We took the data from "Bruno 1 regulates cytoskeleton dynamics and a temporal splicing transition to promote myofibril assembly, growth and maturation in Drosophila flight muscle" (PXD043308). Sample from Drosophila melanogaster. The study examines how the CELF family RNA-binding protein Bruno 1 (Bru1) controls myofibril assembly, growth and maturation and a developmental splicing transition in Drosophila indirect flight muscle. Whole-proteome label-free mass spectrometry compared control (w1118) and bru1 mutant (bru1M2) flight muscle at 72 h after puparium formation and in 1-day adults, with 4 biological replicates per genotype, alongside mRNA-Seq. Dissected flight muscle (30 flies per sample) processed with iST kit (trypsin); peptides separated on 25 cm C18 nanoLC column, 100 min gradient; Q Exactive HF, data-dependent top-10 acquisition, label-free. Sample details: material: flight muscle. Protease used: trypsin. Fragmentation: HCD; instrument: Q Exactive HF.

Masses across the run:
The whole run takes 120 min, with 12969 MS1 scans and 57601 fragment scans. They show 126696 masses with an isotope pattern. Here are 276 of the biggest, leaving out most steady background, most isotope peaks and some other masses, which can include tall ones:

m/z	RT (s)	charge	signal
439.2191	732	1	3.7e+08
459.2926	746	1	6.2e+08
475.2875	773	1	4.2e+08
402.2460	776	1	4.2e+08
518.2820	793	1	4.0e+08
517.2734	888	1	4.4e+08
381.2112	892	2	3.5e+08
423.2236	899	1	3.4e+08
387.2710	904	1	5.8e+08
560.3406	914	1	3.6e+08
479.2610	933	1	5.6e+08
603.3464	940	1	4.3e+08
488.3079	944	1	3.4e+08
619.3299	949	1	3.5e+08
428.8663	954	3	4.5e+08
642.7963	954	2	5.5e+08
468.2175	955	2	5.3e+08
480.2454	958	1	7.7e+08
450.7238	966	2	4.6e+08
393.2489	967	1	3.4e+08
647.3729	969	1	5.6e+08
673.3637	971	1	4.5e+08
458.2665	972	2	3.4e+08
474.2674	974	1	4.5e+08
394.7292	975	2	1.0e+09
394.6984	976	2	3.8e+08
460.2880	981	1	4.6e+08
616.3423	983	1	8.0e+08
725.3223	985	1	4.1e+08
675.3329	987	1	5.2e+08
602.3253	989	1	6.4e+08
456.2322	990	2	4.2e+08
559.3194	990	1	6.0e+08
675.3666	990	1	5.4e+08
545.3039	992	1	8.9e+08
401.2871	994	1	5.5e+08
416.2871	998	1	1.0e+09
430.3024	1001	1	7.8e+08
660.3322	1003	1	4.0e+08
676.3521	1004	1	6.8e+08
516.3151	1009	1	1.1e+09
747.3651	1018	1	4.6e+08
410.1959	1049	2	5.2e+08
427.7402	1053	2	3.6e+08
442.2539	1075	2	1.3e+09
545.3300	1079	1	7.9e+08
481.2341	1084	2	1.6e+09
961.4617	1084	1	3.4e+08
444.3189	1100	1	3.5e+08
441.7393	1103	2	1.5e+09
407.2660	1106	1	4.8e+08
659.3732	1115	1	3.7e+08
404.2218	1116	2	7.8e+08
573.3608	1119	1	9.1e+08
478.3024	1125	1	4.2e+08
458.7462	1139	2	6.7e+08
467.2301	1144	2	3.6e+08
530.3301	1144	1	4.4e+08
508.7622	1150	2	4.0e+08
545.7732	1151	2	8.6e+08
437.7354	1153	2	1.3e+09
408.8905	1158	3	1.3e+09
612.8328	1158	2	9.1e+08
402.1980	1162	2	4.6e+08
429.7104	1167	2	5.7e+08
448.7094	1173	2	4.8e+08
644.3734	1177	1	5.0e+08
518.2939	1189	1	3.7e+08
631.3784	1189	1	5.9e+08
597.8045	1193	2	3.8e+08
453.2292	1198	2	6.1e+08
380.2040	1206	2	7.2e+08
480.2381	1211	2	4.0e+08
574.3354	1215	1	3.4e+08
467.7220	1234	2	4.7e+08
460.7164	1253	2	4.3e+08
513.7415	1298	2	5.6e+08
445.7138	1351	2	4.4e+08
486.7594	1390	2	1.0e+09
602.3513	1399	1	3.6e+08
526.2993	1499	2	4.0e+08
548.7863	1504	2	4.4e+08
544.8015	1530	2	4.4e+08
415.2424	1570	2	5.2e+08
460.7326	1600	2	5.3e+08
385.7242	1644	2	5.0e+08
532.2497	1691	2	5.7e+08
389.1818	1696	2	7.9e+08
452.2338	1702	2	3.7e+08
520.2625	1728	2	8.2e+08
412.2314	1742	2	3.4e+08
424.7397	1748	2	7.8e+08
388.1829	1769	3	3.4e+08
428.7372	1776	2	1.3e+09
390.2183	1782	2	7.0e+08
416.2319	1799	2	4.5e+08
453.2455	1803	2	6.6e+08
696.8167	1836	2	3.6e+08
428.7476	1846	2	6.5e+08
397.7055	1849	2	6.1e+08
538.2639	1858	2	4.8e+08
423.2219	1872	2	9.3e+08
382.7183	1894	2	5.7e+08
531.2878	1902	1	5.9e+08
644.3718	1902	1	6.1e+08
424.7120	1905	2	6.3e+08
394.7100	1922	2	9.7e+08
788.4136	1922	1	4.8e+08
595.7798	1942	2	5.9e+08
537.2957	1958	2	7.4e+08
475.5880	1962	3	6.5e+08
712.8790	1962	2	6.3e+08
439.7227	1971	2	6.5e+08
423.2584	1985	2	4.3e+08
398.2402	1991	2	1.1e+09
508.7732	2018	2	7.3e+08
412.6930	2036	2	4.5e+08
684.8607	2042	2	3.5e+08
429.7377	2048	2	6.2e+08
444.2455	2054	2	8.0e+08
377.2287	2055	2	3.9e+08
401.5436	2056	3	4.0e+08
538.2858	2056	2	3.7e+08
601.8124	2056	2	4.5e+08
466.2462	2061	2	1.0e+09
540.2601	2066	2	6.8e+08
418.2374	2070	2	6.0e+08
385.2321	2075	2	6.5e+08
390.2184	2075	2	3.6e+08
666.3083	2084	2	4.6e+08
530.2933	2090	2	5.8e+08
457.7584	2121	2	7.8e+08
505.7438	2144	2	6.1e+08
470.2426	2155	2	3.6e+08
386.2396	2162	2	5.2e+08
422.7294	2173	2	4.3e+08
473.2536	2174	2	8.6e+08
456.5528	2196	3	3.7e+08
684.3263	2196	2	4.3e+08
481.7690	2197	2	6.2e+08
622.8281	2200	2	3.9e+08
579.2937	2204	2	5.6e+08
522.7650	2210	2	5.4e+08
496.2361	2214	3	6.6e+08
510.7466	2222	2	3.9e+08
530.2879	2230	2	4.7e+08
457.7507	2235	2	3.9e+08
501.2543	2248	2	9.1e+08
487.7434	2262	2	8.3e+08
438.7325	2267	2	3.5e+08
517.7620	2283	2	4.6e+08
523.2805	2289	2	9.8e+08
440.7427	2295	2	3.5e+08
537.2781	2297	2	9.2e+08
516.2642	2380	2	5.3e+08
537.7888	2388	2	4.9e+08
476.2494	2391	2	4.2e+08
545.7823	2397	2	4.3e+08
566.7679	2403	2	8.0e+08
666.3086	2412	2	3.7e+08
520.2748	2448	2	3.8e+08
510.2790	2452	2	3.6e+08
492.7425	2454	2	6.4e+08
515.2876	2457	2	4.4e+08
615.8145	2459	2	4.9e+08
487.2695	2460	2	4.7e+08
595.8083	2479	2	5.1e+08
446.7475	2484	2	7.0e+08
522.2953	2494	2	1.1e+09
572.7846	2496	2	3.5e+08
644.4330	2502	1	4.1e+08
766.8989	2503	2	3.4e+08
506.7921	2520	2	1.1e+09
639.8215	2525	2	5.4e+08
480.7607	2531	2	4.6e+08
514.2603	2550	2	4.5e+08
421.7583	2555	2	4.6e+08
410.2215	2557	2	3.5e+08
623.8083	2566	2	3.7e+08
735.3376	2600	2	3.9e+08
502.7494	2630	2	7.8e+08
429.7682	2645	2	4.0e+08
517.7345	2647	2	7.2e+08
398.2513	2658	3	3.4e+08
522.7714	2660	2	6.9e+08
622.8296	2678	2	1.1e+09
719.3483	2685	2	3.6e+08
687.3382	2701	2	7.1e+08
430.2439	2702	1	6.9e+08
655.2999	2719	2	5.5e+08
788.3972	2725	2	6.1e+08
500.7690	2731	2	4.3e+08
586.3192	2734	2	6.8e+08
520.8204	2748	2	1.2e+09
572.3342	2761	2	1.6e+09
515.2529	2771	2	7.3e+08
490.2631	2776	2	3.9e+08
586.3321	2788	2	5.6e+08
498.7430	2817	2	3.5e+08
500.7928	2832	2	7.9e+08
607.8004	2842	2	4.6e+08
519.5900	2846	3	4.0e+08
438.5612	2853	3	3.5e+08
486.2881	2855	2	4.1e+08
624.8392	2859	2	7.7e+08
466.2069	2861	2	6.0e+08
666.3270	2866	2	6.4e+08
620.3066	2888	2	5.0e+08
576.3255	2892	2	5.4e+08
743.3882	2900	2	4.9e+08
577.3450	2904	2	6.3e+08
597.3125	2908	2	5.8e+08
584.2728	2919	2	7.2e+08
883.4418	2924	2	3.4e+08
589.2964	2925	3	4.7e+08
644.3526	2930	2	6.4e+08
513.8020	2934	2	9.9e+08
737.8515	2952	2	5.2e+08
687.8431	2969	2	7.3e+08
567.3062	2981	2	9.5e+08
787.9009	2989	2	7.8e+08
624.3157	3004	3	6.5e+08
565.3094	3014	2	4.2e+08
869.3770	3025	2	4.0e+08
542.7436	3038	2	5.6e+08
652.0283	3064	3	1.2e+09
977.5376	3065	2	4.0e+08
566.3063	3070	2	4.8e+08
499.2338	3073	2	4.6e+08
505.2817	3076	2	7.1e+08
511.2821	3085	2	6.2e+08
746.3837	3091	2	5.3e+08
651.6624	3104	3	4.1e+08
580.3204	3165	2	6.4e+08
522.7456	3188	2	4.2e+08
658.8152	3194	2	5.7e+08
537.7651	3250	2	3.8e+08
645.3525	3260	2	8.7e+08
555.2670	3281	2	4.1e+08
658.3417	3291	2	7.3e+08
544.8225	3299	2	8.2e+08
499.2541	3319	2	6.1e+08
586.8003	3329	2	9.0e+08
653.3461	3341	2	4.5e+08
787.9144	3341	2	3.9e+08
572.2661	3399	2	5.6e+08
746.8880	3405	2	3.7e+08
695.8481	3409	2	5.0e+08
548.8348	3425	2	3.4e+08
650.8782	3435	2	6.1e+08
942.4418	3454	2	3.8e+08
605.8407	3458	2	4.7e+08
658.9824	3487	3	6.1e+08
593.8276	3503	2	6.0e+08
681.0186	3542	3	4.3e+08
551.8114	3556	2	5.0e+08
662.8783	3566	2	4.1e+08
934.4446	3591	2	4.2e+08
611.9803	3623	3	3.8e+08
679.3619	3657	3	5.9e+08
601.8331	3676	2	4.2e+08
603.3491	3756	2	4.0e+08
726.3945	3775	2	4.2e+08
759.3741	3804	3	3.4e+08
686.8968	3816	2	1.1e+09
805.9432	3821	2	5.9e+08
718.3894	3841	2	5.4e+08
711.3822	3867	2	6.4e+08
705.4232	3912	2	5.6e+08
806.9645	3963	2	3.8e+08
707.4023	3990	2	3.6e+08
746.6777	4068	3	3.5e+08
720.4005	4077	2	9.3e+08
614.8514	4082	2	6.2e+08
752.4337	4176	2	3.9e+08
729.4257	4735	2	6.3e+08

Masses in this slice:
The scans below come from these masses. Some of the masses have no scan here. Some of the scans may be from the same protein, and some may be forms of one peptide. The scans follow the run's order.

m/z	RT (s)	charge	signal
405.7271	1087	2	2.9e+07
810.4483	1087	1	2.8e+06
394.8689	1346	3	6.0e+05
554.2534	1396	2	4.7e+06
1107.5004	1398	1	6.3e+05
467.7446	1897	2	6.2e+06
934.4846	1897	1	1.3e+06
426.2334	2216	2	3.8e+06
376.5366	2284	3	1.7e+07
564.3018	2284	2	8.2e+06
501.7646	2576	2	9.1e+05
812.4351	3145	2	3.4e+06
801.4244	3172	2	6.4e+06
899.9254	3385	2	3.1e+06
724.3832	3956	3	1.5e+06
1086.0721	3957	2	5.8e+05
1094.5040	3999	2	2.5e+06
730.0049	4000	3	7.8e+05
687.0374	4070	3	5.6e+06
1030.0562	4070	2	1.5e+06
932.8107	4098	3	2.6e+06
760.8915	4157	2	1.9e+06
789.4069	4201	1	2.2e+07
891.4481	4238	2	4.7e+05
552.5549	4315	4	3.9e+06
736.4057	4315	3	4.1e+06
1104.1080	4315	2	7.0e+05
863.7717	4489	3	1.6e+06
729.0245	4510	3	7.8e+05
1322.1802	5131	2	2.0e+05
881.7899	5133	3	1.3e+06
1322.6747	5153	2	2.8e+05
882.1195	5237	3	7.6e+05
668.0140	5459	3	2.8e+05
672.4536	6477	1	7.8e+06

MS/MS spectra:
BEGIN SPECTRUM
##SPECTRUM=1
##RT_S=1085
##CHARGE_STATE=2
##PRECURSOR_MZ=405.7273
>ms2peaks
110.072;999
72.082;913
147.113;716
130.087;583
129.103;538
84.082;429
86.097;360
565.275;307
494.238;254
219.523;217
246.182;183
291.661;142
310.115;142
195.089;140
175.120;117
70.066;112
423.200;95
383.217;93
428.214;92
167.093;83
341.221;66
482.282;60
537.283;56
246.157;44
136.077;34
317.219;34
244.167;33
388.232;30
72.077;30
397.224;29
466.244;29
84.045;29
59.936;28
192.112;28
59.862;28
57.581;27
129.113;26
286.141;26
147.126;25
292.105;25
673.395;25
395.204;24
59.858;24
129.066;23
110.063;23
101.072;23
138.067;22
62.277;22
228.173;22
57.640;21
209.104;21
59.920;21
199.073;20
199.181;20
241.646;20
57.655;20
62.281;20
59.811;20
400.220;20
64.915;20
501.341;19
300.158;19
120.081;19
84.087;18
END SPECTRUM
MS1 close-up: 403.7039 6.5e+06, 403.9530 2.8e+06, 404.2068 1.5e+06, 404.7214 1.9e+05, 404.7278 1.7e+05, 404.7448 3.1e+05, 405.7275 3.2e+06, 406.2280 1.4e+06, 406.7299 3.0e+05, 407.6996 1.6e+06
First choice: HGDLAAVK
Match probability: 99%
From: Leucine-rich PPR motif-containing protein, mitochondrial (bsf, Q9VJ86)
Fragment matches:
110.072	immonium H
72.082	immonium V
147.113	y1
130.087	y1-NH3
129.103	y1-H2O
84.082	immonium K-NH3
86.097	immonium L/I
565.275	b6
494.238	b5
246.182	y2
310.115	b3
195.089	b2
423.200	b4
167.093	a2
537.283	a6
317.219	y3
466.244	a5
286.141	int GDL
292.105	b3-H2O
673.395	y7
395.204	a4
228.173	y2-H2O
501.341	y5
300.158	int DLA

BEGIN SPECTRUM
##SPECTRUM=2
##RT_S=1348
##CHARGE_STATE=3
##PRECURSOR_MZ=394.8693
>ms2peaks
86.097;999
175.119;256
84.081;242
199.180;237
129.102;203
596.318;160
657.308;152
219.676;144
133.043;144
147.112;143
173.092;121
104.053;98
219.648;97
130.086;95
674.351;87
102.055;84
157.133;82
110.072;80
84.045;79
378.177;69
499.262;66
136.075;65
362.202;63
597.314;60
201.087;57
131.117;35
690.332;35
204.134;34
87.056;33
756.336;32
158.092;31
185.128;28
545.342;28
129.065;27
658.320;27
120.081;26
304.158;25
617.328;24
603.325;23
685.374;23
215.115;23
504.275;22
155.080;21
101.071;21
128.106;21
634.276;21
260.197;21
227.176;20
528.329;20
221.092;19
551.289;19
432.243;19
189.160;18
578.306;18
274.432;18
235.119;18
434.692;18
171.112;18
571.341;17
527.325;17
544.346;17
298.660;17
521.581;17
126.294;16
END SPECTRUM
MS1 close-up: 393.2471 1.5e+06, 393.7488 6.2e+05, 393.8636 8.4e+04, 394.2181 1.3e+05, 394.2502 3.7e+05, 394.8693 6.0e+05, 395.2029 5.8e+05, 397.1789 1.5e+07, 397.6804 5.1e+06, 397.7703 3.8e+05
First choice: LIAEC[Carbamidomethyl]PHNTK
Match probability: 99%
From: ATP synthase subunit C lysine N-methyltransferase (mat1, Q9VDC8)
Fragment matches:
86.097	immonium L/I
84.081	immonium K-NH3
199.180	a2
129.102	y1-H2O
596.318	y5
133.043	immonium C(cam)
147.112	y1
173.092	y3-NH3++
130.086	y1-NH3
102.055	immonium E
157.133	int IA-CO
110.072	immonium H
84.045	immonium E-H2O
499.262	y4
362.202	y3
201.087	int AE
87.056	immonium N
756.336	y6
185.128	int IA
227.176	b2
578.306	y5-H2O
235.119	int PH
298.660	y5++

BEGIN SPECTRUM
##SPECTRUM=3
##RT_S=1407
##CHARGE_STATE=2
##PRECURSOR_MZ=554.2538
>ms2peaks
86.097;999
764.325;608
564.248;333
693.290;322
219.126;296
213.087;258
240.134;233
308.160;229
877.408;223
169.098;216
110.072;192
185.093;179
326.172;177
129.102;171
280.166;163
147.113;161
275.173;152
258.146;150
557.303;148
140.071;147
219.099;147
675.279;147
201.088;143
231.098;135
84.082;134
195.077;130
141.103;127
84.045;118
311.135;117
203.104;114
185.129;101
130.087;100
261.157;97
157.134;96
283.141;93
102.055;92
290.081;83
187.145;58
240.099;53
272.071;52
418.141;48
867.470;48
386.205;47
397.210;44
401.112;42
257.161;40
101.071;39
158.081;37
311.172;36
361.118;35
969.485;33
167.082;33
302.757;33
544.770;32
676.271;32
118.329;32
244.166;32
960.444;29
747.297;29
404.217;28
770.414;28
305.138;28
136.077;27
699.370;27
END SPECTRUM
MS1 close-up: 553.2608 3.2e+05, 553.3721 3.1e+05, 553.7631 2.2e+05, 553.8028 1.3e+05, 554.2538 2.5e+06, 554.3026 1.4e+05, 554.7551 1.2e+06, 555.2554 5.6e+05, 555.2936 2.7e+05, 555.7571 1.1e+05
First choice: ETLAEC[Carbamidomethyl]EQK
Match probability: 99%
From: Leucine-rich PPR motif-containing protein, mitochondrial (bsf, Q9VJ86)
Fragment matches:
86.097	immonium L/I
764.325	y6
564.248	y4
693.290	y5
213.087	b2-H2O
877.408	y7
326.172	b3-H2O
129.102	y1-H2O
147.113	y1
275.173	y2
258.146	y2-NH3
675.279	y5-H2O
201.088	int AE
231.098	b2
84.082	immonium K-NH3
84.045	immonium E-H2O
203.104	a2
185.129	int LA
130.087	y1-NH3
157.134	int LA-CO
102.055	a1
290.081	int EC[Carbamidomethyl]
272.071	int EC[Carbamidomethyl]-H2O
418.141	int C[Carbamidomethyl]EQ
386.205	y3-H2O
397.210	b4-H2O
257.161	y2-H2O
101.071	immonium Q
361.118	int AEC[Carbamidomethyl]
676.271	y5-NH3
960.444	y8-H2O
747.297	y6-NH3
404.217	y3

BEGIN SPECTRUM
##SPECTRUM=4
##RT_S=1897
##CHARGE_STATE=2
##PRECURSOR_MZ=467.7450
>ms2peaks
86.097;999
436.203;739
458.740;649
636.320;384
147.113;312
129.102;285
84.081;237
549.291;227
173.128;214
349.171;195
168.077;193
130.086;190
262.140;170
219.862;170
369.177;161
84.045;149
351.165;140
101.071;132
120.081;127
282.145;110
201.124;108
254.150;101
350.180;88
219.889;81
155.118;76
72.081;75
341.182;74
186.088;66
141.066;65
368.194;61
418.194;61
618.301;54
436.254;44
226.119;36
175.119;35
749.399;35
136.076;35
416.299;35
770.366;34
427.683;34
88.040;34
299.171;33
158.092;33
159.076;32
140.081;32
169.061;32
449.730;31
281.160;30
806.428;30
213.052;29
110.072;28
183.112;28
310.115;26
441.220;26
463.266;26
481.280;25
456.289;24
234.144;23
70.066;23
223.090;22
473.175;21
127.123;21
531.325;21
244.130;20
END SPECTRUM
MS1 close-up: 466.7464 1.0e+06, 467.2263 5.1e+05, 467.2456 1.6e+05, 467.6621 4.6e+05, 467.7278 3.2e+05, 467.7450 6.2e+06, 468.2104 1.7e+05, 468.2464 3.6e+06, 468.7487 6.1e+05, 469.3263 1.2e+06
First choice: QGLSISSDK
Match probability: 99%
From: Leucine-rich PPR motif-containing protein, mitochondrial (bsf, Q9VJ86)
Fragment matches:
86.097	immonium L/I
436.203	y4
458.740	p-H2O++
636.320	y6
147.113	y1
129.102	y1-H2O
84.081	immonium K-NH3
549.291	y5
173.128	int LS-CO
349.171	y3
168.077	b2-H2O
130.086	y1-NH3
262.140	y2
369.177	b4-NH3
84.045	immonium Q-NH3
101.071	a1
282.145	b3-NH3
201.124	int LS
186.088	b2
368.194	b4-H2O
418.194	y4-H2O
749.399	y7
770.366	b8-H2O
88.040	immonium D
299.171	b3
158.092	a2
169.061	b2-NH3
281.160	b3-H2O
806.428	y8
183.112	int LS-H2O
481.280	b5-H2O
244.130	y2-H2O

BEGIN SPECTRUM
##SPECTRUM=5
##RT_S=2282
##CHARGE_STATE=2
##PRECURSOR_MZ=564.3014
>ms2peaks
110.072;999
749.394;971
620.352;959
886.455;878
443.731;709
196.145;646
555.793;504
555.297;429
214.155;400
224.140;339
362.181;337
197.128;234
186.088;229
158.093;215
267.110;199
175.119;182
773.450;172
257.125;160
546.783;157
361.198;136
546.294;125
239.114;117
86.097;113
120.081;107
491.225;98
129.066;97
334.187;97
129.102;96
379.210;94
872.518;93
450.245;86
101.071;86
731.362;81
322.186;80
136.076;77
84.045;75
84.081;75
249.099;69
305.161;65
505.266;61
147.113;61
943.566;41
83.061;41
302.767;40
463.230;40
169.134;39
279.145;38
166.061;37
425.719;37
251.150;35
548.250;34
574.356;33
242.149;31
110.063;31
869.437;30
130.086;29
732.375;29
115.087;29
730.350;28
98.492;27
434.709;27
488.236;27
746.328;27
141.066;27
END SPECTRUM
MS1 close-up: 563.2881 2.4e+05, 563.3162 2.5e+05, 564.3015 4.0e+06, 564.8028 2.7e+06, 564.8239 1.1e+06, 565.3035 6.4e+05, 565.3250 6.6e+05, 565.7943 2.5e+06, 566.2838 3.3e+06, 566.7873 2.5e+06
First choice: QIHEGLQFR
Match probability: 99%
From: Leucine-rich PPR motif-containing protein, mitochondrial (bsf, Q9VJ86)
Fragment matches:
110.072	immonium H
749.394	y6
620.352	y5
886.455	y7
443.731	y7++
555.793	p-NH3++
555.297	p-H2O++
214.155	a2
224.140	b2-H2O
362.181	b3-NH3
158.093	y1-NH3
267.110	int HE
175.119	y1
361.198	b3-H2O
239.114	int HE-CO
86.097	immonium L/I
120.081	immonium F
491.225	b4-NH3
379.210	b3
450.245	y3
101.071	a1
322.186	y2
84.045	immonium E-H2O
249.099	int HE-H2O
305.161	y2-NH3
251.150	int IH
548.250	b5-NH3
242.149	b2
869.437	y7-NH3
732.375	y6-NH3

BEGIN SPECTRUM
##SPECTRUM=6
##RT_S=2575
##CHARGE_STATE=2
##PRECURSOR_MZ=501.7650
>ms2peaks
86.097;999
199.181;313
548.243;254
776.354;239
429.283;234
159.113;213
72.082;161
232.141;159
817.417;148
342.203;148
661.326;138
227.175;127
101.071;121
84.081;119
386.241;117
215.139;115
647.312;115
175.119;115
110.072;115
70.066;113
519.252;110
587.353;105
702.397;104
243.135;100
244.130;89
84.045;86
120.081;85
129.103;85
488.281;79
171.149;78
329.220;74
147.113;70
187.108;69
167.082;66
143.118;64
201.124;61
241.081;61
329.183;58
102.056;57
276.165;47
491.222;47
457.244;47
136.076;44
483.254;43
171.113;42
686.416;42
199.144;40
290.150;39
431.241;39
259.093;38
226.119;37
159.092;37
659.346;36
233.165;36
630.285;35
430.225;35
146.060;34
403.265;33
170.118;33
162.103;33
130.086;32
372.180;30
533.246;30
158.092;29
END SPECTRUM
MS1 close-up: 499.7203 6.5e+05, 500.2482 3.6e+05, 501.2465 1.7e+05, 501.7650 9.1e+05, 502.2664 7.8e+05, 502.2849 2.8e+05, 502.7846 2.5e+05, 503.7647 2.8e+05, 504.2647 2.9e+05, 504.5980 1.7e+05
First choice: LLDIGSGDGR
Match probability: 99%
From: ATP synthase subunit C lysine N-methyltransferase (mat1, Q9VDC8)
Fragment matches:
86.097	immonium L/I
199.181	a2
548.243	y6
776.354	y8
232.141	y2
342.203	b3
661.326	y7
227.175	b2
175.119	y1
491.222	y5
158.092	y1-NH3

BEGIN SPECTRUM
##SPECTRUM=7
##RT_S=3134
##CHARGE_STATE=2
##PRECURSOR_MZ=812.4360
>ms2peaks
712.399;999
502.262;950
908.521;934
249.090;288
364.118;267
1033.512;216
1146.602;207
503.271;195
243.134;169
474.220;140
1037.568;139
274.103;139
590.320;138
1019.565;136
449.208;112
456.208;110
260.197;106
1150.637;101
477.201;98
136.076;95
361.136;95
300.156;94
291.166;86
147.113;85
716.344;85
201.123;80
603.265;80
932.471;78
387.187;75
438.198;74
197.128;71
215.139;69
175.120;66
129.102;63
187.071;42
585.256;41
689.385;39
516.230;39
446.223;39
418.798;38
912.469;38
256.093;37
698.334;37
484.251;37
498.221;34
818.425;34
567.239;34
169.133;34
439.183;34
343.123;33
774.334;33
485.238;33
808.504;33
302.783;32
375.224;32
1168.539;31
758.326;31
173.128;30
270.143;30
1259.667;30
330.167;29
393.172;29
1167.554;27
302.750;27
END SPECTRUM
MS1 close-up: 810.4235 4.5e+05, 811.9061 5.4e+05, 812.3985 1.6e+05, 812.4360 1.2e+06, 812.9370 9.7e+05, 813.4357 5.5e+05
First choice: LSSGELEPVPLPNSGK
Match probability: 99%
From: Leucine-rich PPR motif-containing protein, mitochondrial (bsf, Q9VJ86)
Fragment matches:
712.399	y7
502.262	y5
908.521	y9
243.134	int EL
474.220	b5
1037.568	y10
274.103	int SGE
456.208	b5-H2O
1150.637	y11
361.136	int SSGE
300.156	int GEL
291.166	y3
147.113	y1
716.344	b7
201.123	b2
387.187	int SGEL
197.128	int PV
215.139	int EL-CO
129.102	y1-H2O
187.071	int GE
446.223	a5
912.469	b9
256.093	int SGE-H2O
698.334	b7-H2O
484.251	y5-H2O
169.133	int PV-CO
485.238	y5-NH3
173.128	a2
270.143	b3-H2O
Likely co-fragmented peptide: M[Oxidation]TDIITNEVSGADLK, 2+, precursor 811.90. Ions: b2 249.090, y2 260.197, b3 364.118, y3 375.224, b4 477.201, y7 689.385, y8 818.425, y9 932.471, y10 1033.512, y11 1146.602

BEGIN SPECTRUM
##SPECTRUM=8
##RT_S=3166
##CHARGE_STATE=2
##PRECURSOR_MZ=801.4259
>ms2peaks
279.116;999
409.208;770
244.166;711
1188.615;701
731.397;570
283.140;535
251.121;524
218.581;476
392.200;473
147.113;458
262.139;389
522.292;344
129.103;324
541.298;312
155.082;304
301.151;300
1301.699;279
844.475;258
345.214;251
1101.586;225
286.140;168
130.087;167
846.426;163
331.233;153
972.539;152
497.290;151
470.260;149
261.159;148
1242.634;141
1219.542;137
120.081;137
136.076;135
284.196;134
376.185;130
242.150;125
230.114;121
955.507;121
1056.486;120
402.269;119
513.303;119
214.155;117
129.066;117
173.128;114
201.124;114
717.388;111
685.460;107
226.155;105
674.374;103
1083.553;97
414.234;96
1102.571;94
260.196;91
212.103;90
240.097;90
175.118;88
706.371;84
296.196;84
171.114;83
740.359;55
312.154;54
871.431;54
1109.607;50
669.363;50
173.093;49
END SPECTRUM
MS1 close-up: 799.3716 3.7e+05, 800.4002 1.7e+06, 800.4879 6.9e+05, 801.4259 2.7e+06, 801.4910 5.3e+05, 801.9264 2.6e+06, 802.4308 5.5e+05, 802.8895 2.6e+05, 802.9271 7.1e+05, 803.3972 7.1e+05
First choice: ATQLSEQLGSELTPK
Match probability: 99%
From: Leucine-rich PPR motif-containing protein, mitochondrial (bsf, Q9VJ86)
Fragment matches:
244.166	y2
1188.615	y11
731.397	y7
283.140	b3-H2O
147.113	y1
129.103	y1-H2O
155.082	b2-H2O
301.151	b3
1301.699	y12
844.475	y8
345.214	y3
1101.586	y10
130.087	y1-NH3
972.539	y9
955.507	y9-NH3
226.155	y2-H2O
674.374	y6
414.234	b4
706.371	y13-H2O++
740.359	b7-H2O
173.093	b2

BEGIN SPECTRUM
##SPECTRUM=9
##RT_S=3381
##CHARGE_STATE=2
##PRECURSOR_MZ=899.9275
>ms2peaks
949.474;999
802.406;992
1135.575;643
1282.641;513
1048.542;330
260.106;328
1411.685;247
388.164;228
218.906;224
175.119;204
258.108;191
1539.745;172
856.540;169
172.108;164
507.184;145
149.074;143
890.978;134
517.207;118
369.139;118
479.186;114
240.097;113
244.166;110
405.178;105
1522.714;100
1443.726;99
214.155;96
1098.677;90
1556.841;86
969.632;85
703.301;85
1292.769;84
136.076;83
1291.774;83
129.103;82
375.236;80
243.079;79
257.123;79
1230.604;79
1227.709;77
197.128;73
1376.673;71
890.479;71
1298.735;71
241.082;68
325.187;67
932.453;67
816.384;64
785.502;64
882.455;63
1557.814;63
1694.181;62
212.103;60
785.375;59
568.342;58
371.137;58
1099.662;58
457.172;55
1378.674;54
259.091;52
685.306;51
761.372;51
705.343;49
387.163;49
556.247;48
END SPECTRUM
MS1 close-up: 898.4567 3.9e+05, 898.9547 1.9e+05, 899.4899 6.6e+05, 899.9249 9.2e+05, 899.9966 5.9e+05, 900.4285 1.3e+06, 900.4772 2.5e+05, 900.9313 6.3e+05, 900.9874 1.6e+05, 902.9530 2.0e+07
First choice: MQQEFSVFPNSETVR
Match probability: 99%
From: Leucine-rich PPR motif-containing protein, mitochondrial (bsf, Q9VJ86)
Fragment matches:
949.474	y8
802.406	y7
1135.575	y10
1282.641	y11
1048.542	y9
260.106	b2
1411.685	y12
388.164	b3
175.119	y1
258.108	int QE
1539.745	y13
517.207	b4
240.097	int QE-H2O
405.178	int QEF
1522.714	y13-NH3
375.236	y3
243.079	b2-NH3
257.123	int QQ
932.453	y8-NH3
212.103	int PN
785.375	y7-NH3
371.137	b3-NH3
761.372	y13-H2O++
387.163	int QEF-H2O

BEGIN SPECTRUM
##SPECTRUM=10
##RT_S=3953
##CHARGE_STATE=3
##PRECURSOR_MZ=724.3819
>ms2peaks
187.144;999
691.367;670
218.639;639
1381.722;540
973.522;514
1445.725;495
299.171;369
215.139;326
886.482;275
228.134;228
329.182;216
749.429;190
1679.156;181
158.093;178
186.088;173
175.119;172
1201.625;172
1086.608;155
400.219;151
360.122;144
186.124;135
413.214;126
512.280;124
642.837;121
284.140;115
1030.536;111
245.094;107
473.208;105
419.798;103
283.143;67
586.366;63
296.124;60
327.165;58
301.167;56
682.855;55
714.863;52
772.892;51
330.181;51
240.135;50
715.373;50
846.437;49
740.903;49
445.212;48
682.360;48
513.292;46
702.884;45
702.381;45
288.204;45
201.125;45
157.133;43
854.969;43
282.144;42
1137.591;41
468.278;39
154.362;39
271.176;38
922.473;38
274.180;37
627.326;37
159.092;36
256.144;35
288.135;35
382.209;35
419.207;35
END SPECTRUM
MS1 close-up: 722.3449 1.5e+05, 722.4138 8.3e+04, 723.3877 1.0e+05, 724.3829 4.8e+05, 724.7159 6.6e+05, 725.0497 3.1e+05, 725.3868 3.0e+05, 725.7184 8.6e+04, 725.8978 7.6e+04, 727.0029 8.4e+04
First choice: TLNALNVPM[Oxidation]DISHYNALLR
Match probability: 99%
From: Leucine-rich PPR motif-containing protein, mitochondrial (bsf, Q9VJ86)
Fragment matches:
187.144	a2
1381.722	y12-CH4SO
973.522	y8
1445.725	y12
299.171	int LNA
215.139	b2
886.482	y7
228.134	int LN
329.182	b3
749.429	y6
158.093	y1-NH3
186.088	int NA
175.119	y1
1201.625	y10
1086.608	y9
400.219	b4
360.122	int PM[Oxidation]D
413.214	int NALN
245.094	int PM[Oxidation]
473.208	int PM[Oxidation]DI
586.366	y5
772.892	y13++
740.903	y13-CH4SO++
288.204	y2
201.125	int IS
271.176	y2-NH3
382.209	b4-H2O

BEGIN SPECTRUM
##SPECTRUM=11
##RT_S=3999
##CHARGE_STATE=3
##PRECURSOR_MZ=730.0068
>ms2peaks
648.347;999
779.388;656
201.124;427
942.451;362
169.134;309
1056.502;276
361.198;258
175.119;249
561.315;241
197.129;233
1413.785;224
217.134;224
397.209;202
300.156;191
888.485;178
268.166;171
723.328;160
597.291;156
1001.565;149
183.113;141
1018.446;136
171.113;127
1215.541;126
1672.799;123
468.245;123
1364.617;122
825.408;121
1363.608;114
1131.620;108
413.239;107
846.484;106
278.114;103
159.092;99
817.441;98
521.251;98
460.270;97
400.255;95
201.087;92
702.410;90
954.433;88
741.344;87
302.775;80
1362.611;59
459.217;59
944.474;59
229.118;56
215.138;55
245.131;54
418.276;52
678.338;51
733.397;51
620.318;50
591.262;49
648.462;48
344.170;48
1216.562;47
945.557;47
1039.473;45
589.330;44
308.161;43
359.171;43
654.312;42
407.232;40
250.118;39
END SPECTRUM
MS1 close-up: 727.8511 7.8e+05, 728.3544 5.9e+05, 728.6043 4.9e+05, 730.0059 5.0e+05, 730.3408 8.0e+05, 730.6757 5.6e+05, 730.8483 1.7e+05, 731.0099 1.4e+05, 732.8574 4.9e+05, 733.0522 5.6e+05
First choice: EVPVAEAEGSYNYMSTVWR
Match probability: 99%
From: Leucine-rich PPR motif-containing protein, mitochondrial (bsf, Q9VJ86)
Fragment matches:
648.347	y5
779.388	y6
201.124	a2
942.451	y7
169.134	int VP-CO
1056.502	y8
361.198	y2
175.119	y1
561.315	y4
197.129	int VP
397.209	int PVAE
300.156	int VAE
268.166	int PVA
597.291	int PVAEAE
171.113	int VA
468.245	int PVAEA
1364.617	y11 iso1
825.408	b8
1363.608	y11
278.114	int YN
159.092	immonium W
460.270	y3
201.087	int AE
229.118	b2
344.170	y2-NH3
1039.473	y8-NH3
308.161	b3-H2O
407.232	b4-H2O
250.118	int YN-CO

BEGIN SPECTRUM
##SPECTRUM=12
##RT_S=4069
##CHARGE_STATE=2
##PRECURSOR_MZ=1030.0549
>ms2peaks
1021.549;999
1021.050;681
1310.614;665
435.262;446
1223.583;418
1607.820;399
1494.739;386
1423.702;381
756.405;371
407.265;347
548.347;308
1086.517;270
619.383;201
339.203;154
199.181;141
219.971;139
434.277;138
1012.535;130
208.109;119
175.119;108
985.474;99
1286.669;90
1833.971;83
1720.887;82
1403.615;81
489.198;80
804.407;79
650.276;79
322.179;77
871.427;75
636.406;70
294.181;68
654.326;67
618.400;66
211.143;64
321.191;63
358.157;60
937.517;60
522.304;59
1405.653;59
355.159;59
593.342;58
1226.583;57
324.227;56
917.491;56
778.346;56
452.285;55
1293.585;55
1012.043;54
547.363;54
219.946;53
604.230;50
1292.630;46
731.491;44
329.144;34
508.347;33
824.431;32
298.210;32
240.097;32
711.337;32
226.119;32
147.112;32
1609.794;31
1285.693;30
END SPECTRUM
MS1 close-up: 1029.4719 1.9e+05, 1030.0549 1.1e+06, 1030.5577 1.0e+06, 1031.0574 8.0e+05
First choice: QPLILALSHTNDYASFIR
Match probability: 99%
From: Leucine-rich PPR motif-containing protein, mitochondrial (bsf, Q9VJ86)
Fragment matches:
1021.549	p-NH3++
1021.050	p-H2O++
1310.614	y11
435.262	b4-NH3
1223.583	y10
1607.820	y14
1494.739	y13
1423.702	y12
756.405	y6
548.347	b5-NH3
1086.517	y9
619.383	b6-NH3
339.203	b3
434.277	b4-H2O
208.109	b2-H2O
175.119	y1
985.474	y8
1286.669	b12-NH3
1833.971	y16
1720.887	y15
804.407	y14++
322.179	b3-NH3
871.427	y7
636.406	b6
618.400	b6-H2O
211.143	int PL
321.191	b3-H2O
522.304	y4
593.342	y5
324.227	int PLI
917.491	y16++
452.285	b4
1293.585	y11-NH3
547.363	b5-H2O
731.491	b7-H2O
508.347	int PLILA
226.119	b2
1285.693	b12-H2O

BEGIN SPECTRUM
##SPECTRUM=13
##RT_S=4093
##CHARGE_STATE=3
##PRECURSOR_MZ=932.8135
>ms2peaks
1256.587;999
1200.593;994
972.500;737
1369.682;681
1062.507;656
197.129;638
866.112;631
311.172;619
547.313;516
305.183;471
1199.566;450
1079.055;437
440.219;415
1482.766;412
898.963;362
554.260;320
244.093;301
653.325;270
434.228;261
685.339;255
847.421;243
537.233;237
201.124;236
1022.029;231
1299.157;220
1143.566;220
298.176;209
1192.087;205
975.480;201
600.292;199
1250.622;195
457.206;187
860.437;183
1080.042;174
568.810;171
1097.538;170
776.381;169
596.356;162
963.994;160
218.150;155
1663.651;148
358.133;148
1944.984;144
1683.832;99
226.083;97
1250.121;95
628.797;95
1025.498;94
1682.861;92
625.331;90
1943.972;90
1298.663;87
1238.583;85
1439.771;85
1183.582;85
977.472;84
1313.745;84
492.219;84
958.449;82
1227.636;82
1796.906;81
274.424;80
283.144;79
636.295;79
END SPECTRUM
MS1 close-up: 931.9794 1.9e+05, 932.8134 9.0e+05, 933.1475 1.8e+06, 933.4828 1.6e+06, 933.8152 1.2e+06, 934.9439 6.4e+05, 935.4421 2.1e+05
First choice: SLPVNENVFNSLILGHSQANDLESAK
Match probability: 99%
From: Leucine-rich PPR motif-containing protein, mitochondrial (bsf, Q9VJ86)
Fragment matches:
1256.587	y12
1200.593	y22++
972.500	y18++
1369.682	y13
1062.507	y10
197.129	int PV
866.112	y24+++
311.172	int PVN
547.313	y5
305.183	y3
1199.566	y11
1079.055	y20++
1482.766	y14
898.963	y17++
554.260	int PVNEN
244.093	int NE
653.325	int PVNENV
434.228	y4
685.339	y13++
847.421	y8
201.124	b2
1022.029	y19++
1299.157	y24++ iso1
1143.566	y21++
298.176	b3
1192.087	y22-NH3++
975.480	y9
600.292	y11++
1250.622	y23++ iso1
457.206	int VNEN
1097.538	b10-NH3
776.381	y7
963.994	y18-NH3++
218.150	y2
1944.984	y18 iso1
226.083	int NE-H2O
1250.121	y23++
628.797	y12++
1682.861	y16
1943.972	y18
1298.663	y24++
1238.583	y12-H2O
1183.582	b11-H2O
958.449	y9-NH3
1796.906	y17

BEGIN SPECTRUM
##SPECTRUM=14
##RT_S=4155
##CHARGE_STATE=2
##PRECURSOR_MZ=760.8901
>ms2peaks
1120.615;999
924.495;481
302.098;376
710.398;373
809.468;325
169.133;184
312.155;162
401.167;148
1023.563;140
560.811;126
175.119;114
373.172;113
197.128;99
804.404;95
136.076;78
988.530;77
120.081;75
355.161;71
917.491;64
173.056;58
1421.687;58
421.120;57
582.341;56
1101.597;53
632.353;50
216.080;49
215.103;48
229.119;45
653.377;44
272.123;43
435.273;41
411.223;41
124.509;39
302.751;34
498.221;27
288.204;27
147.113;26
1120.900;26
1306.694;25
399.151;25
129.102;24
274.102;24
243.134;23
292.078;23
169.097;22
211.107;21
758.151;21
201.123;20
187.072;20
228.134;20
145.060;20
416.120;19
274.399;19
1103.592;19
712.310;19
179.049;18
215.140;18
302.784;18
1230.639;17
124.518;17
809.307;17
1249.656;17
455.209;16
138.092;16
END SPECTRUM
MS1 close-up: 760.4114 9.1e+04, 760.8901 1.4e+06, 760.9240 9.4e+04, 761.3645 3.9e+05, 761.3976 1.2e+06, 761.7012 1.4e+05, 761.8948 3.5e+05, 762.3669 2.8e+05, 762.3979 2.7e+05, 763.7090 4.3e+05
First choice: VN[Deamidated]GEPVDVGAFFIR
Match probability: 99%
From: Leucine-rich PPR motif-containing protein, mitochondrial (bsf, Q9VJ86)
Fragment matches:
1120.615	y10
924.495	y8
302.098	int N[Deamidated]GE
710.398	y6
809.468	y7
169.133	int PV-CO
312.155	int PVD
401.167	b4
1023.563	y9
560.811	y10++
175.119	y1
373.172	a4
197.128	int PV
120.081	immonium F
173.056	int N[Deamidated]G
582.341	y4
215.103	b2
653.377	y5
272.123	b3
435.273	y3
411.223	int PVDV
498.221	b5
288.204	y2
399.151	int N[Deamidated]GEP
187.072	int GE
228.134	int VGA
145.060	int N[Deamidated]G-CO
1103.592	y10-NH3
712.310	b7
1249.656	y11

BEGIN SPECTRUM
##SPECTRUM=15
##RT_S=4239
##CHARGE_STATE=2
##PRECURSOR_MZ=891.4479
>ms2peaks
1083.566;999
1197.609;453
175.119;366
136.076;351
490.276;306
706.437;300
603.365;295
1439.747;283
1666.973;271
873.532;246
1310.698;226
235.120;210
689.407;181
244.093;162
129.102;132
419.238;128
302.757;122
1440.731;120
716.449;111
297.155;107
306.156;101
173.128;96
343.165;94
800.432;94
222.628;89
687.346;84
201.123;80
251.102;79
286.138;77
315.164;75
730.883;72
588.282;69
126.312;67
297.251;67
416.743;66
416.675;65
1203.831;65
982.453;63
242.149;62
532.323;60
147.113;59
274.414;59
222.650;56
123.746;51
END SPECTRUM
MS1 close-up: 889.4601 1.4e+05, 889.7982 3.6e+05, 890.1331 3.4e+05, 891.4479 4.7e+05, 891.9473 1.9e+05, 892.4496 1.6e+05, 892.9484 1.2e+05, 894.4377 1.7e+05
First choice: ADGVELNPWLVYYSR
Match probability: 99%
From: ATP synthase subunit C lysine N-methyltransferase (mat1, Q9VDC8)
Fragment matches:
1083.566	y8
1197.609	y9
175.119	y1
136.076	immonium Y
1439.747	y11
1310.698	y10
244.093	b3
343.165	b4
800.432	y6
687.346	y5
251.102	int YS
588.282	y4
982.453	b9

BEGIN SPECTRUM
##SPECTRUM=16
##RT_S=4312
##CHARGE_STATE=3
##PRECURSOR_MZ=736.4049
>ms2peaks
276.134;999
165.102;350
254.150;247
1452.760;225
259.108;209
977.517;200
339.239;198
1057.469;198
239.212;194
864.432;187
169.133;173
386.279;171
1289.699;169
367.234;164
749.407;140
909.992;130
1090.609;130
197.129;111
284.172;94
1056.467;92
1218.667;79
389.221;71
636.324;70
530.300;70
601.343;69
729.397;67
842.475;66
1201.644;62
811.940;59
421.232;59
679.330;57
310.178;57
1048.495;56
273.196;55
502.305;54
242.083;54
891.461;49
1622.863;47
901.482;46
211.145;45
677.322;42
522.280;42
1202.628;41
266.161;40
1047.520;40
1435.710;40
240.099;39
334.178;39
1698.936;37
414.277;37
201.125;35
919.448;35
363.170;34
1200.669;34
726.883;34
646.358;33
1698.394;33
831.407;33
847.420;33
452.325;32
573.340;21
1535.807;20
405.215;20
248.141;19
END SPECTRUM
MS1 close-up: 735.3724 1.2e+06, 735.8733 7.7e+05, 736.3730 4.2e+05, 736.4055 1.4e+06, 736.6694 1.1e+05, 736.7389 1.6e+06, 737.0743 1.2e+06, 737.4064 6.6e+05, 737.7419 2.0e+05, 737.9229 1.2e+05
First choice: FQIPVGIYAQLIDLNTHHK
Match probability: 99%
From: Leucine-rich PPR motif-containing protein, mitochondrial (bsf, Q9VJ86)
Fragment matches:
276.134	b2
254.150	int PVG
1452.760	y12
259.108	b2-NH3
977.517	y8
864.432	y7
169.133	int PV-CO
1289.699	y11
367.234	int IPVG
749.407	y6
909.992	y16++
1090.609	y9
197.129	int PV
284.172	y2
1218.667	y10
389.221	b3
636.324	y5
530.300	int PVGIY
1201.644	y10-NH3
811.940	y14++
421.232	y3
1622.863	y14
901.482	b8-NH3
211.145	int IP
522.280	y4
266.161	y2-H2O
334.178	int GIY
363.170	int YAQ
726.883	y12++
405.215	int GIYA
248.141	a2

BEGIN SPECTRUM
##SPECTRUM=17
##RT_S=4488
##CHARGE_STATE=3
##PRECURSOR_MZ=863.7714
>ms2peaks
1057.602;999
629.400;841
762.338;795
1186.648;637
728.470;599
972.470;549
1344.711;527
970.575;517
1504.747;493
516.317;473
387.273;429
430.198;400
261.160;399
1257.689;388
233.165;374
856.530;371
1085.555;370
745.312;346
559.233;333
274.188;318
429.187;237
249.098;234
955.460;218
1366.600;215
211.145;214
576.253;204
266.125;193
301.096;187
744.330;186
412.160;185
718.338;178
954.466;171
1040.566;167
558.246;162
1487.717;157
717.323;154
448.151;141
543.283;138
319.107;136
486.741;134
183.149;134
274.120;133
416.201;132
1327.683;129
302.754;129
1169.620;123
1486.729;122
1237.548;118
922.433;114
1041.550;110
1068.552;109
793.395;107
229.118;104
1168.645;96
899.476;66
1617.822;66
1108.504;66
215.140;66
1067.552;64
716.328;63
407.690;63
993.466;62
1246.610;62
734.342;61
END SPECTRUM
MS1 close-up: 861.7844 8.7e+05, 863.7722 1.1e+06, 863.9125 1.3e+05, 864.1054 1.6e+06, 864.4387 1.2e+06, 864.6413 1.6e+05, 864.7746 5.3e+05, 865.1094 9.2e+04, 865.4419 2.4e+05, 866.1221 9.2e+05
First choice: QHYFWPLIC[Carbamidomethyl]SAESNQVLEIVR
Match probability: 99%
From: Leucine-rich PPR motif-containing protein, mitochondrial (bsf, Q9VJ86)
Fragment matches:
1057.602	y9
629.400	y5
762.338	b5
1186.648	y10
728.470	y6
972.470	b7
1344.711	y12
970.575	y8
1504.747	y13
516.317	y4
387.273	y3
430.198	b6++
1257.689	y11
856.530	y7
1085.555	b8
745.312	b5-NH3
559.233	b4-NH3
274.188	y2
429.187	b3
249.098	b2-NH3
955.460	b7-NH3
211.145	int PL
576.253	b4
266.125	b2
301.096	int C[Carbamidomethyl]SA-H2O
744.330	b5-H2O
412.160	b3-NH3
954.466	b7-H2O
1040.566	y9-NH3
558.246	b4-H2O
1487.717	y13-NH3
448.151	int C[Carbamidomethyl]SAE
543.283	b8++
319.107	int C[Carbamidomethyl]SA
486.741	b7++
183.149	int PL-CO
274.120	int IC[Carbamidomethyl]
1327.683	y12-NH3
1169.620	y10-NH3
1486.729	y13-H2O
1168.645	y10-H2O
1617.822	y14
1067.552	b8-H2O
734.342	a5
Likely co-fragmented peptide: FLVEEDAEAMMAELK, 2+, precursor 863.40. Ions: b2 261.160, y7 793.395, y8 922.433, y10 1108.504, y11 1237.548

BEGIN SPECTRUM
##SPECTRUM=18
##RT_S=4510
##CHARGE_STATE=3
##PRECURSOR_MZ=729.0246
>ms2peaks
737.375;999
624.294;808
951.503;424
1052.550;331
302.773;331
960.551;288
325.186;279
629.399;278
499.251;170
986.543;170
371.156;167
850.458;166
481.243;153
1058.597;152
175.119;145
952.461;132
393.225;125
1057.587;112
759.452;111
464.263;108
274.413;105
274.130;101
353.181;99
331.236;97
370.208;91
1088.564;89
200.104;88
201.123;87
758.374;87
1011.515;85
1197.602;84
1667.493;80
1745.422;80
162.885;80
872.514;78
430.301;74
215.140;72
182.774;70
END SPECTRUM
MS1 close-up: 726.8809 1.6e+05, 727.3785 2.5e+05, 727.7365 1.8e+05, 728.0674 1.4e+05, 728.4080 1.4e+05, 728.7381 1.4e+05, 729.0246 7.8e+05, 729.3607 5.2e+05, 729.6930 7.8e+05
First choice: QAGLEPSADTYTTLLC[Carbamidomethyl]AFAR
Match probability: 99%
From: Leucine-rich PPR motif-containing protein, mitochondrial (bsf, Q9VJ86)
Fragment matches:
737.375	y6
624.294	y5
951.503	y8
1052.550	y9
499.251	b5
371.156	int PSAD
850.458	y7
481.243	b5-H2O
175.119	y1
393.225	y3
464.263	y4
353.181	b4-NH3
370.208	b4
200.104	b2
1197.602	y10-H2O
215.140	int TL
Likely co-fragmented peptide: AAGGQIAGISGQLADLEAQVALK, 3+, precursor 727.73. Ions: y3 331.236, y4 430.301, y6 629.399, b12 1011.515, y10 1057.587

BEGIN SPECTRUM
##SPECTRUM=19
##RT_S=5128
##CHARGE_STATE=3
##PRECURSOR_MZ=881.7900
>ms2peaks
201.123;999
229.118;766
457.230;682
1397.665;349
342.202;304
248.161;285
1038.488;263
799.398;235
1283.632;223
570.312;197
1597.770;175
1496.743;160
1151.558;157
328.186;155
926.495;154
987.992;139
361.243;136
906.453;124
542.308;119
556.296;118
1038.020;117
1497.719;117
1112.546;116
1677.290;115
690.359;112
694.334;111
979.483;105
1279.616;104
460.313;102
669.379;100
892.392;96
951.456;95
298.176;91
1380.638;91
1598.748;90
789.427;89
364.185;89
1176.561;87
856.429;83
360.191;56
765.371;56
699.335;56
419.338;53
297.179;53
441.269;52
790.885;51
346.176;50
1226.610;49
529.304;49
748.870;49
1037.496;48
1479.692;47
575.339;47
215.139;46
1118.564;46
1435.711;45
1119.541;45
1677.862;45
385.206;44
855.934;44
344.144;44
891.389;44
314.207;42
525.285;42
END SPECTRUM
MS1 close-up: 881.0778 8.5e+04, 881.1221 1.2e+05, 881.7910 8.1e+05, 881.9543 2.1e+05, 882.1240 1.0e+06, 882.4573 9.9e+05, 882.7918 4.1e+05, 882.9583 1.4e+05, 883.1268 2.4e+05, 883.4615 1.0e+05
First choice: DLLDIVYTLTVNGNGEHVDDVLTK
Match probability: 99%
From: Leucine-rich PPR motif-containing protein, mitochondrial (bsf, Q9VJ86)
Fragment matches:
201.123	a2
229.118	b2
457.230	b4
1397.665	y13
342.202	b3
248.161	y2
799.398	y15++
1283.632	y12
570.312	b5
1597.770	y15
1496.743	y14
926.495	y8
987.992	y18++
361.243	y3
906.453	y17++
1112.546	y10
690.359	y6
979.483	y18-NH3++
460.313	y4
669.379	b6
1380.638	y13-NH3
789.427	y7
364.185	int VYT
856.429	y16++ iso1
699.335	y13++
441.269	int LDIV
790.885	y15-NH3++
346.176	int VYT-H2O
1226.610	y11
748.870	y14++
1479.692	y14-NH3
575.339	y5
215.139	int TL
855.934	y16++
314.207	a3
Likely co-fragmented peptide: LDVGVQLSWASGTSNTK, 2+, precursor 881.96. Ions: b3 328.186, b4 385.206, y7 694.334, y8 765.371, y9 951.456, y10 1038.488, y14 1435.711

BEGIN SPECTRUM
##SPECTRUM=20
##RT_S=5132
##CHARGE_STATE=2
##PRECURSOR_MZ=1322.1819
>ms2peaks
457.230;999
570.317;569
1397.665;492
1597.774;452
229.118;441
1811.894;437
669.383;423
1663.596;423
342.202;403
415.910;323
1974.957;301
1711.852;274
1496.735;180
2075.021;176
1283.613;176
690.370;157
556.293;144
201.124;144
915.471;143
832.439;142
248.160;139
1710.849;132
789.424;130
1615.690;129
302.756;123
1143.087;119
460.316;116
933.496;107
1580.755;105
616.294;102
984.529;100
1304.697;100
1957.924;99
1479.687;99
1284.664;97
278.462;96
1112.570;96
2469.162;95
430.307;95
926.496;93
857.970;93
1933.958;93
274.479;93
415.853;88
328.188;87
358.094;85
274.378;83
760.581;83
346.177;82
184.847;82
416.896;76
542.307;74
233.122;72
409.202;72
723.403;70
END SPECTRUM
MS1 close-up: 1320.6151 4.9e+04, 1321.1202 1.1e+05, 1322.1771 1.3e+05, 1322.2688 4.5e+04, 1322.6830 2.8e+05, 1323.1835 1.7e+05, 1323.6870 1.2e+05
Same neutral mass as scan 19, at another charge and at about the same time. The peaks in common include that scan's y6, y7, y8, y10, y12, y13, y14 and y15.
First choice: DLLDIVYTLTVNGNGEHVDDVLTK
Match probability: 99%
From: Leucine-rich PPR motif-containing protein, mitochondrial (bsf, Q9VJ86)
Fragment matches:
457.230	b4
570.317	b5
1397.665	y13
1597.774	y15
229.118	b2
1811.894	y17
669.383	b6
342.202	b3
1974.957	y18
1496.735	y14
1283.613	y12
690.370	y6
201.124	a2
915.471	b8-H2O
832.439	b7
248.160	y2
1710.849	y16
789.424	y7
1143.087	y21-NH3++
460.316	y4
933.496	b8
1580.755	y15-NH3
1957.924	y18-NH3
1479.687	y14-NH3
1112.570	y10
926.496	y8
328.188	int DIV

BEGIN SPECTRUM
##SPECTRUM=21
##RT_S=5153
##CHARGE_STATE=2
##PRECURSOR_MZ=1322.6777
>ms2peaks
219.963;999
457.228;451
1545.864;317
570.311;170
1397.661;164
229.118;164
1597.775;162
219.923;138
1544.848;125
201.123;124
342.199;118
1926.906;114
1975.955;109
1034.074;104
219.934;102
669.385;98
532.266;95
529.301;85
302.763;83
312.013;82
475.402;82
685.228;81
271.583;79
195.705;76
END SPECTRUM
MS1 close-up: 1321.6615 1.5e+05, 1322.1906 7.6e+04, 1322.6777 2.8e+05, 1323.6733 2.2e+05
First choice: DLLDIVYTLTVNGNGEHVDDVLTK via the M+1 peak
Match probability: 90%
From: Leucine-rich PPR motif-containing protein, mitochondrial (bsf, Q9VJ86)
Fragment matches:
457.228	b4
570.311	b5
1397.661	y13
229.118	b2
1597.775	y15
201.123	a2
342.199	b3
669.385	b6

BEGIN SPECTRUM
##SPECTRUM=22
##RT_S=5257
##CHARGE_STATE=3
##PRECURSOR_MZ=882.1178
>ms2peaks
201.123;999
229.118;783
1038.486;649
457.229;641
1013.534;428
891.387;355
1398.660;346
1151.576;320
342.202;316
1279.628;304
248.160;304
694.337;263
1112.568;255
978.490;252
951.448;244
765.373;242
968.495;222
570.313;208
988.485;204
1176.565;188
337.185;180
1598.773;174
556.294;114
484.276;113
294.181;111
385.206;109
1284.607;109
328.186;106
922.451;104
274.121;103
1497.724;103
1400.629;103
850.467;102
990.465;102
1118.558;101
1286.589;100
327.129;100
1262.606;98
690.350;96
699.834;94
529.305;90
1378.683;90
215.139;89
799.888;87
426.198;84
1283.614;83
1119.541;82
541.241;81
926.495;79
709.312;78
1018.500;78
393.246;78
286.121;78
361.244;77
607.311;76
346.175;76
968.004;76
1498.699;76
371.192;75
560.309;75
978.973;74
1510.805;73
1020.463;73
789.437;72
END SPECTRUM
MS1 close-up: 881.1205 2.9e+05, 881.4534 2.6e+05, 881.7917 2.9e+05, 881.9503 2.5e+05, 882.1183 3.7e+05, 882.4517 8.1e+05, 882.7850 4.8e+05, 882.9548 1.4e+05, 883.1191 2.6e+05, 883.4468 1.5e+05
Against scan 20, the neutral mass is about 0.98 Da heavier. Shared peaks include scan 20's b2, b3, b4, b5, y2, y7, y8 and y10. Moved by the same mass: that scan's y12 to 1284.607, y13 to 1398.660, y14 to 1497.724, y15 to 1598.773.
First choice: DLLDIVYTLTVNGN[Deamidated]GEHVDDVLTK
Match probability: 65%
Could also be: DLLDIVYTLTVN[Deamidated]GNGEHVDDVLTK [30%]
Same sequence; the site is what is uncertain.
From: Leucine-rich PPR motif-containing protein, mitochondrial (bsf, Q9VJ86)
Fragment matches for the first candidate:
201.123	a2
229.118	b2
457.229	b4
1398.660	y13
342.202	b3
248.160	y2
1112.568	y10
570.313	b5
988.485	y18++
1598.773	y15
1284.607	y12
328.186	int DIV
1497.724	y14
699.834	y13++
215.139	int TL
799.888	y15++
926.495	y8
361.244	y3
789.437	y7

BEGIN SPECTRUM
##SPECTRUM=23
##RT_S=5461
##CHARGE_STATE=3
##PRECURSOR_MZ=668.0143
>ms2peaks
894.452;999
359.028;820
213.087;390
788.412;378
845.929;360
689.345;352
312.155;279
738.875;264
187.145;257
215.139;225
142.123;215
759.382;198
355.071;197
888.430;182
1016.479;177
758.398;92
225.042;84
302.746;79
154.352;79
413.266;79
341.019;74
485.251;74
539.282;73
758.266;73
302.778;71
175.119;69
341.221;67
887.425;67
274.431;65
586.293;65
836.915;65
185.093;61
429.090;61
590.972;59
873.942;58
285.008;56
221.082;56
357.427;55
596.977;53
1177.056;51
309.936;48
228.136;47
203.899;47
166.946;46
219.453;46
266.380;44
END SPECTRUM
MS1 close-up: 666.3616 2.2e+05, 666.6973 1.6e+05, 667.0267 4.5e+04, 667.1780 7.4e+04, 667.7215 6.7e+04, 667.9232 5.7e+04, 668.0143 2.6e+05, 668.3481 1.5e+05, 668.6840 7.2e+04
First choice: ITPDVVGAIVQEATTYFR with a sodium ion in place of a proton (+21.982 Da); the site is not settled
Match probability: 90%
From: Leucine-rich PPR motif-containing protein, mitochondrial (bsf, Q9VJ86)
Fragment matches:
894.452	y16++
213.087	int PD
788.412	y14++
845.929	y15++
689.345	y12++
312.155	int PDV
738.875	y13++
187.145	a2
215.139	b2
485.251	y3
539.282	int PDVVGA
175.119	y1
341.221	int IVQ
586.293	y4
836.915	y15-H2O++
185.093	int PD-CO
228.136	int VQ

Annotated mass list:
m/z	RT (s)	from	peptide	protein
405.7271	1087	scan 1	HGDLAAVK	bsf
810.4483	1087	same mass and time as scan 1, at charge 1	HGDLAAVK	bsf
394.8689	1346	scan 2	LIAEC[Carbamidomethyl]PHNTK	mat1
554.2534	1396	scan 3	ETLAEC[Carbamidomethyl]EQK	bsf
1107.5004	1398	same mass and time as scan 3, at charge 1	ETLAEC[Carbamidomethyl]EQK	bsf
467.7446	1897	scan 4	QGLSISSDK	bsf
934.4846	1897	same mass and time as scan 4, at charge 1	QGLSISSDK	bsf
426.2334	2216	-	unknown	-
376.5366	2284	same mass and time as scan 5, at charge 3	QIHEGLQFR	bsf
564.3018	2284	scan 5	QIHEGLQFR	bsf
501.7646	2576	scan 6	LLDIGSGDGR	mat1
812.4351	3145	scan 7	LSSGELEPVPLPNSGK	bsf
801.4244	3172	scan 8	ATQLSEQLGSELTPK	bsf
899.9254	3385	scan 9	MQQEFSVFPNSETVR	bsf
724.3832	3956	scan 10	TLNALNVPM[Oxidation]DISHYNALLR	bsf
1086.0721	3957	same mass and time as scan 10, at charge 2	TLNALNVPM[Oxidation]DISHYNALLR	bsf
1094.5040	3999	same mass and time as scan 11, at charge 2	EVPVAEAEGSYNYMSTVWR	bsf
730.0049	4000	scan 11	EVPVAEAEGSYNYMSTVWR	bsf
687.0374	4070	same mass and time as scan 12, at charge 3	QPLILALSHTNDYASFIR	bsf
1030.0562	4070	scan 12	QPLILALSHTNDYASFIR	bsf
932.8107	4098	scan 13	SLPVNENVFNSLILGHSQANDLESAK	bsf
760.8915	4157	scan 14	VN[Deamidated]GEPVDVGAFFIR	bsf
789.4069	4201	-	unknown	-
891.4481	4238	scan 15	ADGVELNPWLVYYSR	mat1
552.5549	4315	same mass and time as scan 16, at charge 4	FQIPVGIYAQLIDLNTHHK	bsf
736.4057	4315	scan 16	FQIPVGIYAQLIDLNTHHK	bsf
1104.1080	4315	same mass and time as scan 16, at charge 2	FQIPVGIYAQLIDLNTHHK	bsf
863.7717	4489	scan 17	QHYFWPLIC[Carbamidomethyl]SAESNQVLEIVR	bsf
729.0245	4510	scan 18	QAGLEPSADTYTTLLC[Carbamidomethyl]AFAR	bsf
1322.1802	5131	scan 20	DLLDIVYTLTVNGNGEHVDDVLTK	bsf
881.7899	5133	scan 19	DLLDIVYTLTVNGNGEHVDDVLTK	bsf
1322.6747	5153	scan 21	DLLDIVYTLTVNGNGEHVDDVLTK via the M+1 peak	bsf
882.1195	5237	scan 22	DLLDIVYTLTVNGN[Deamidated]GEHVDDVLTK (site uncertain)	bsf
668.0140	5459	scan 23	ITPDVVGAIVQEATTYFR, carrying a sodium ion in place of a proton (+21.982 Da) at an undetermined site	bsf
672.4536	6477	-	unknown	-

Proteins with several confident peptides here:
- Scans 1, 3, 4, 5, 7, 8, 9, 10, 11, 12, 13, 14, 16, 17, 18, 19, 20, 21, 22 and 23: 17 peptides of Leucine-rich PPR motif-containing protein, mitochondrial (bsf, Q9VJ86). These scans cover residues 130-148, 205-230, 238-274, 282-305, 345-358, 419-439, 441-455, 519-536, 540-548, 569-586, 603-626, 634-649, 706-724 and 776-794 of its 1412 residues.
- Scans 2, 6 and 15: 3 peptides of ATP synthase subunit C lysine N-methyltransferase (mat1, Q9VDC8). These scans cover residues 80-89, 103-117 and 163-172 of its 204 residues.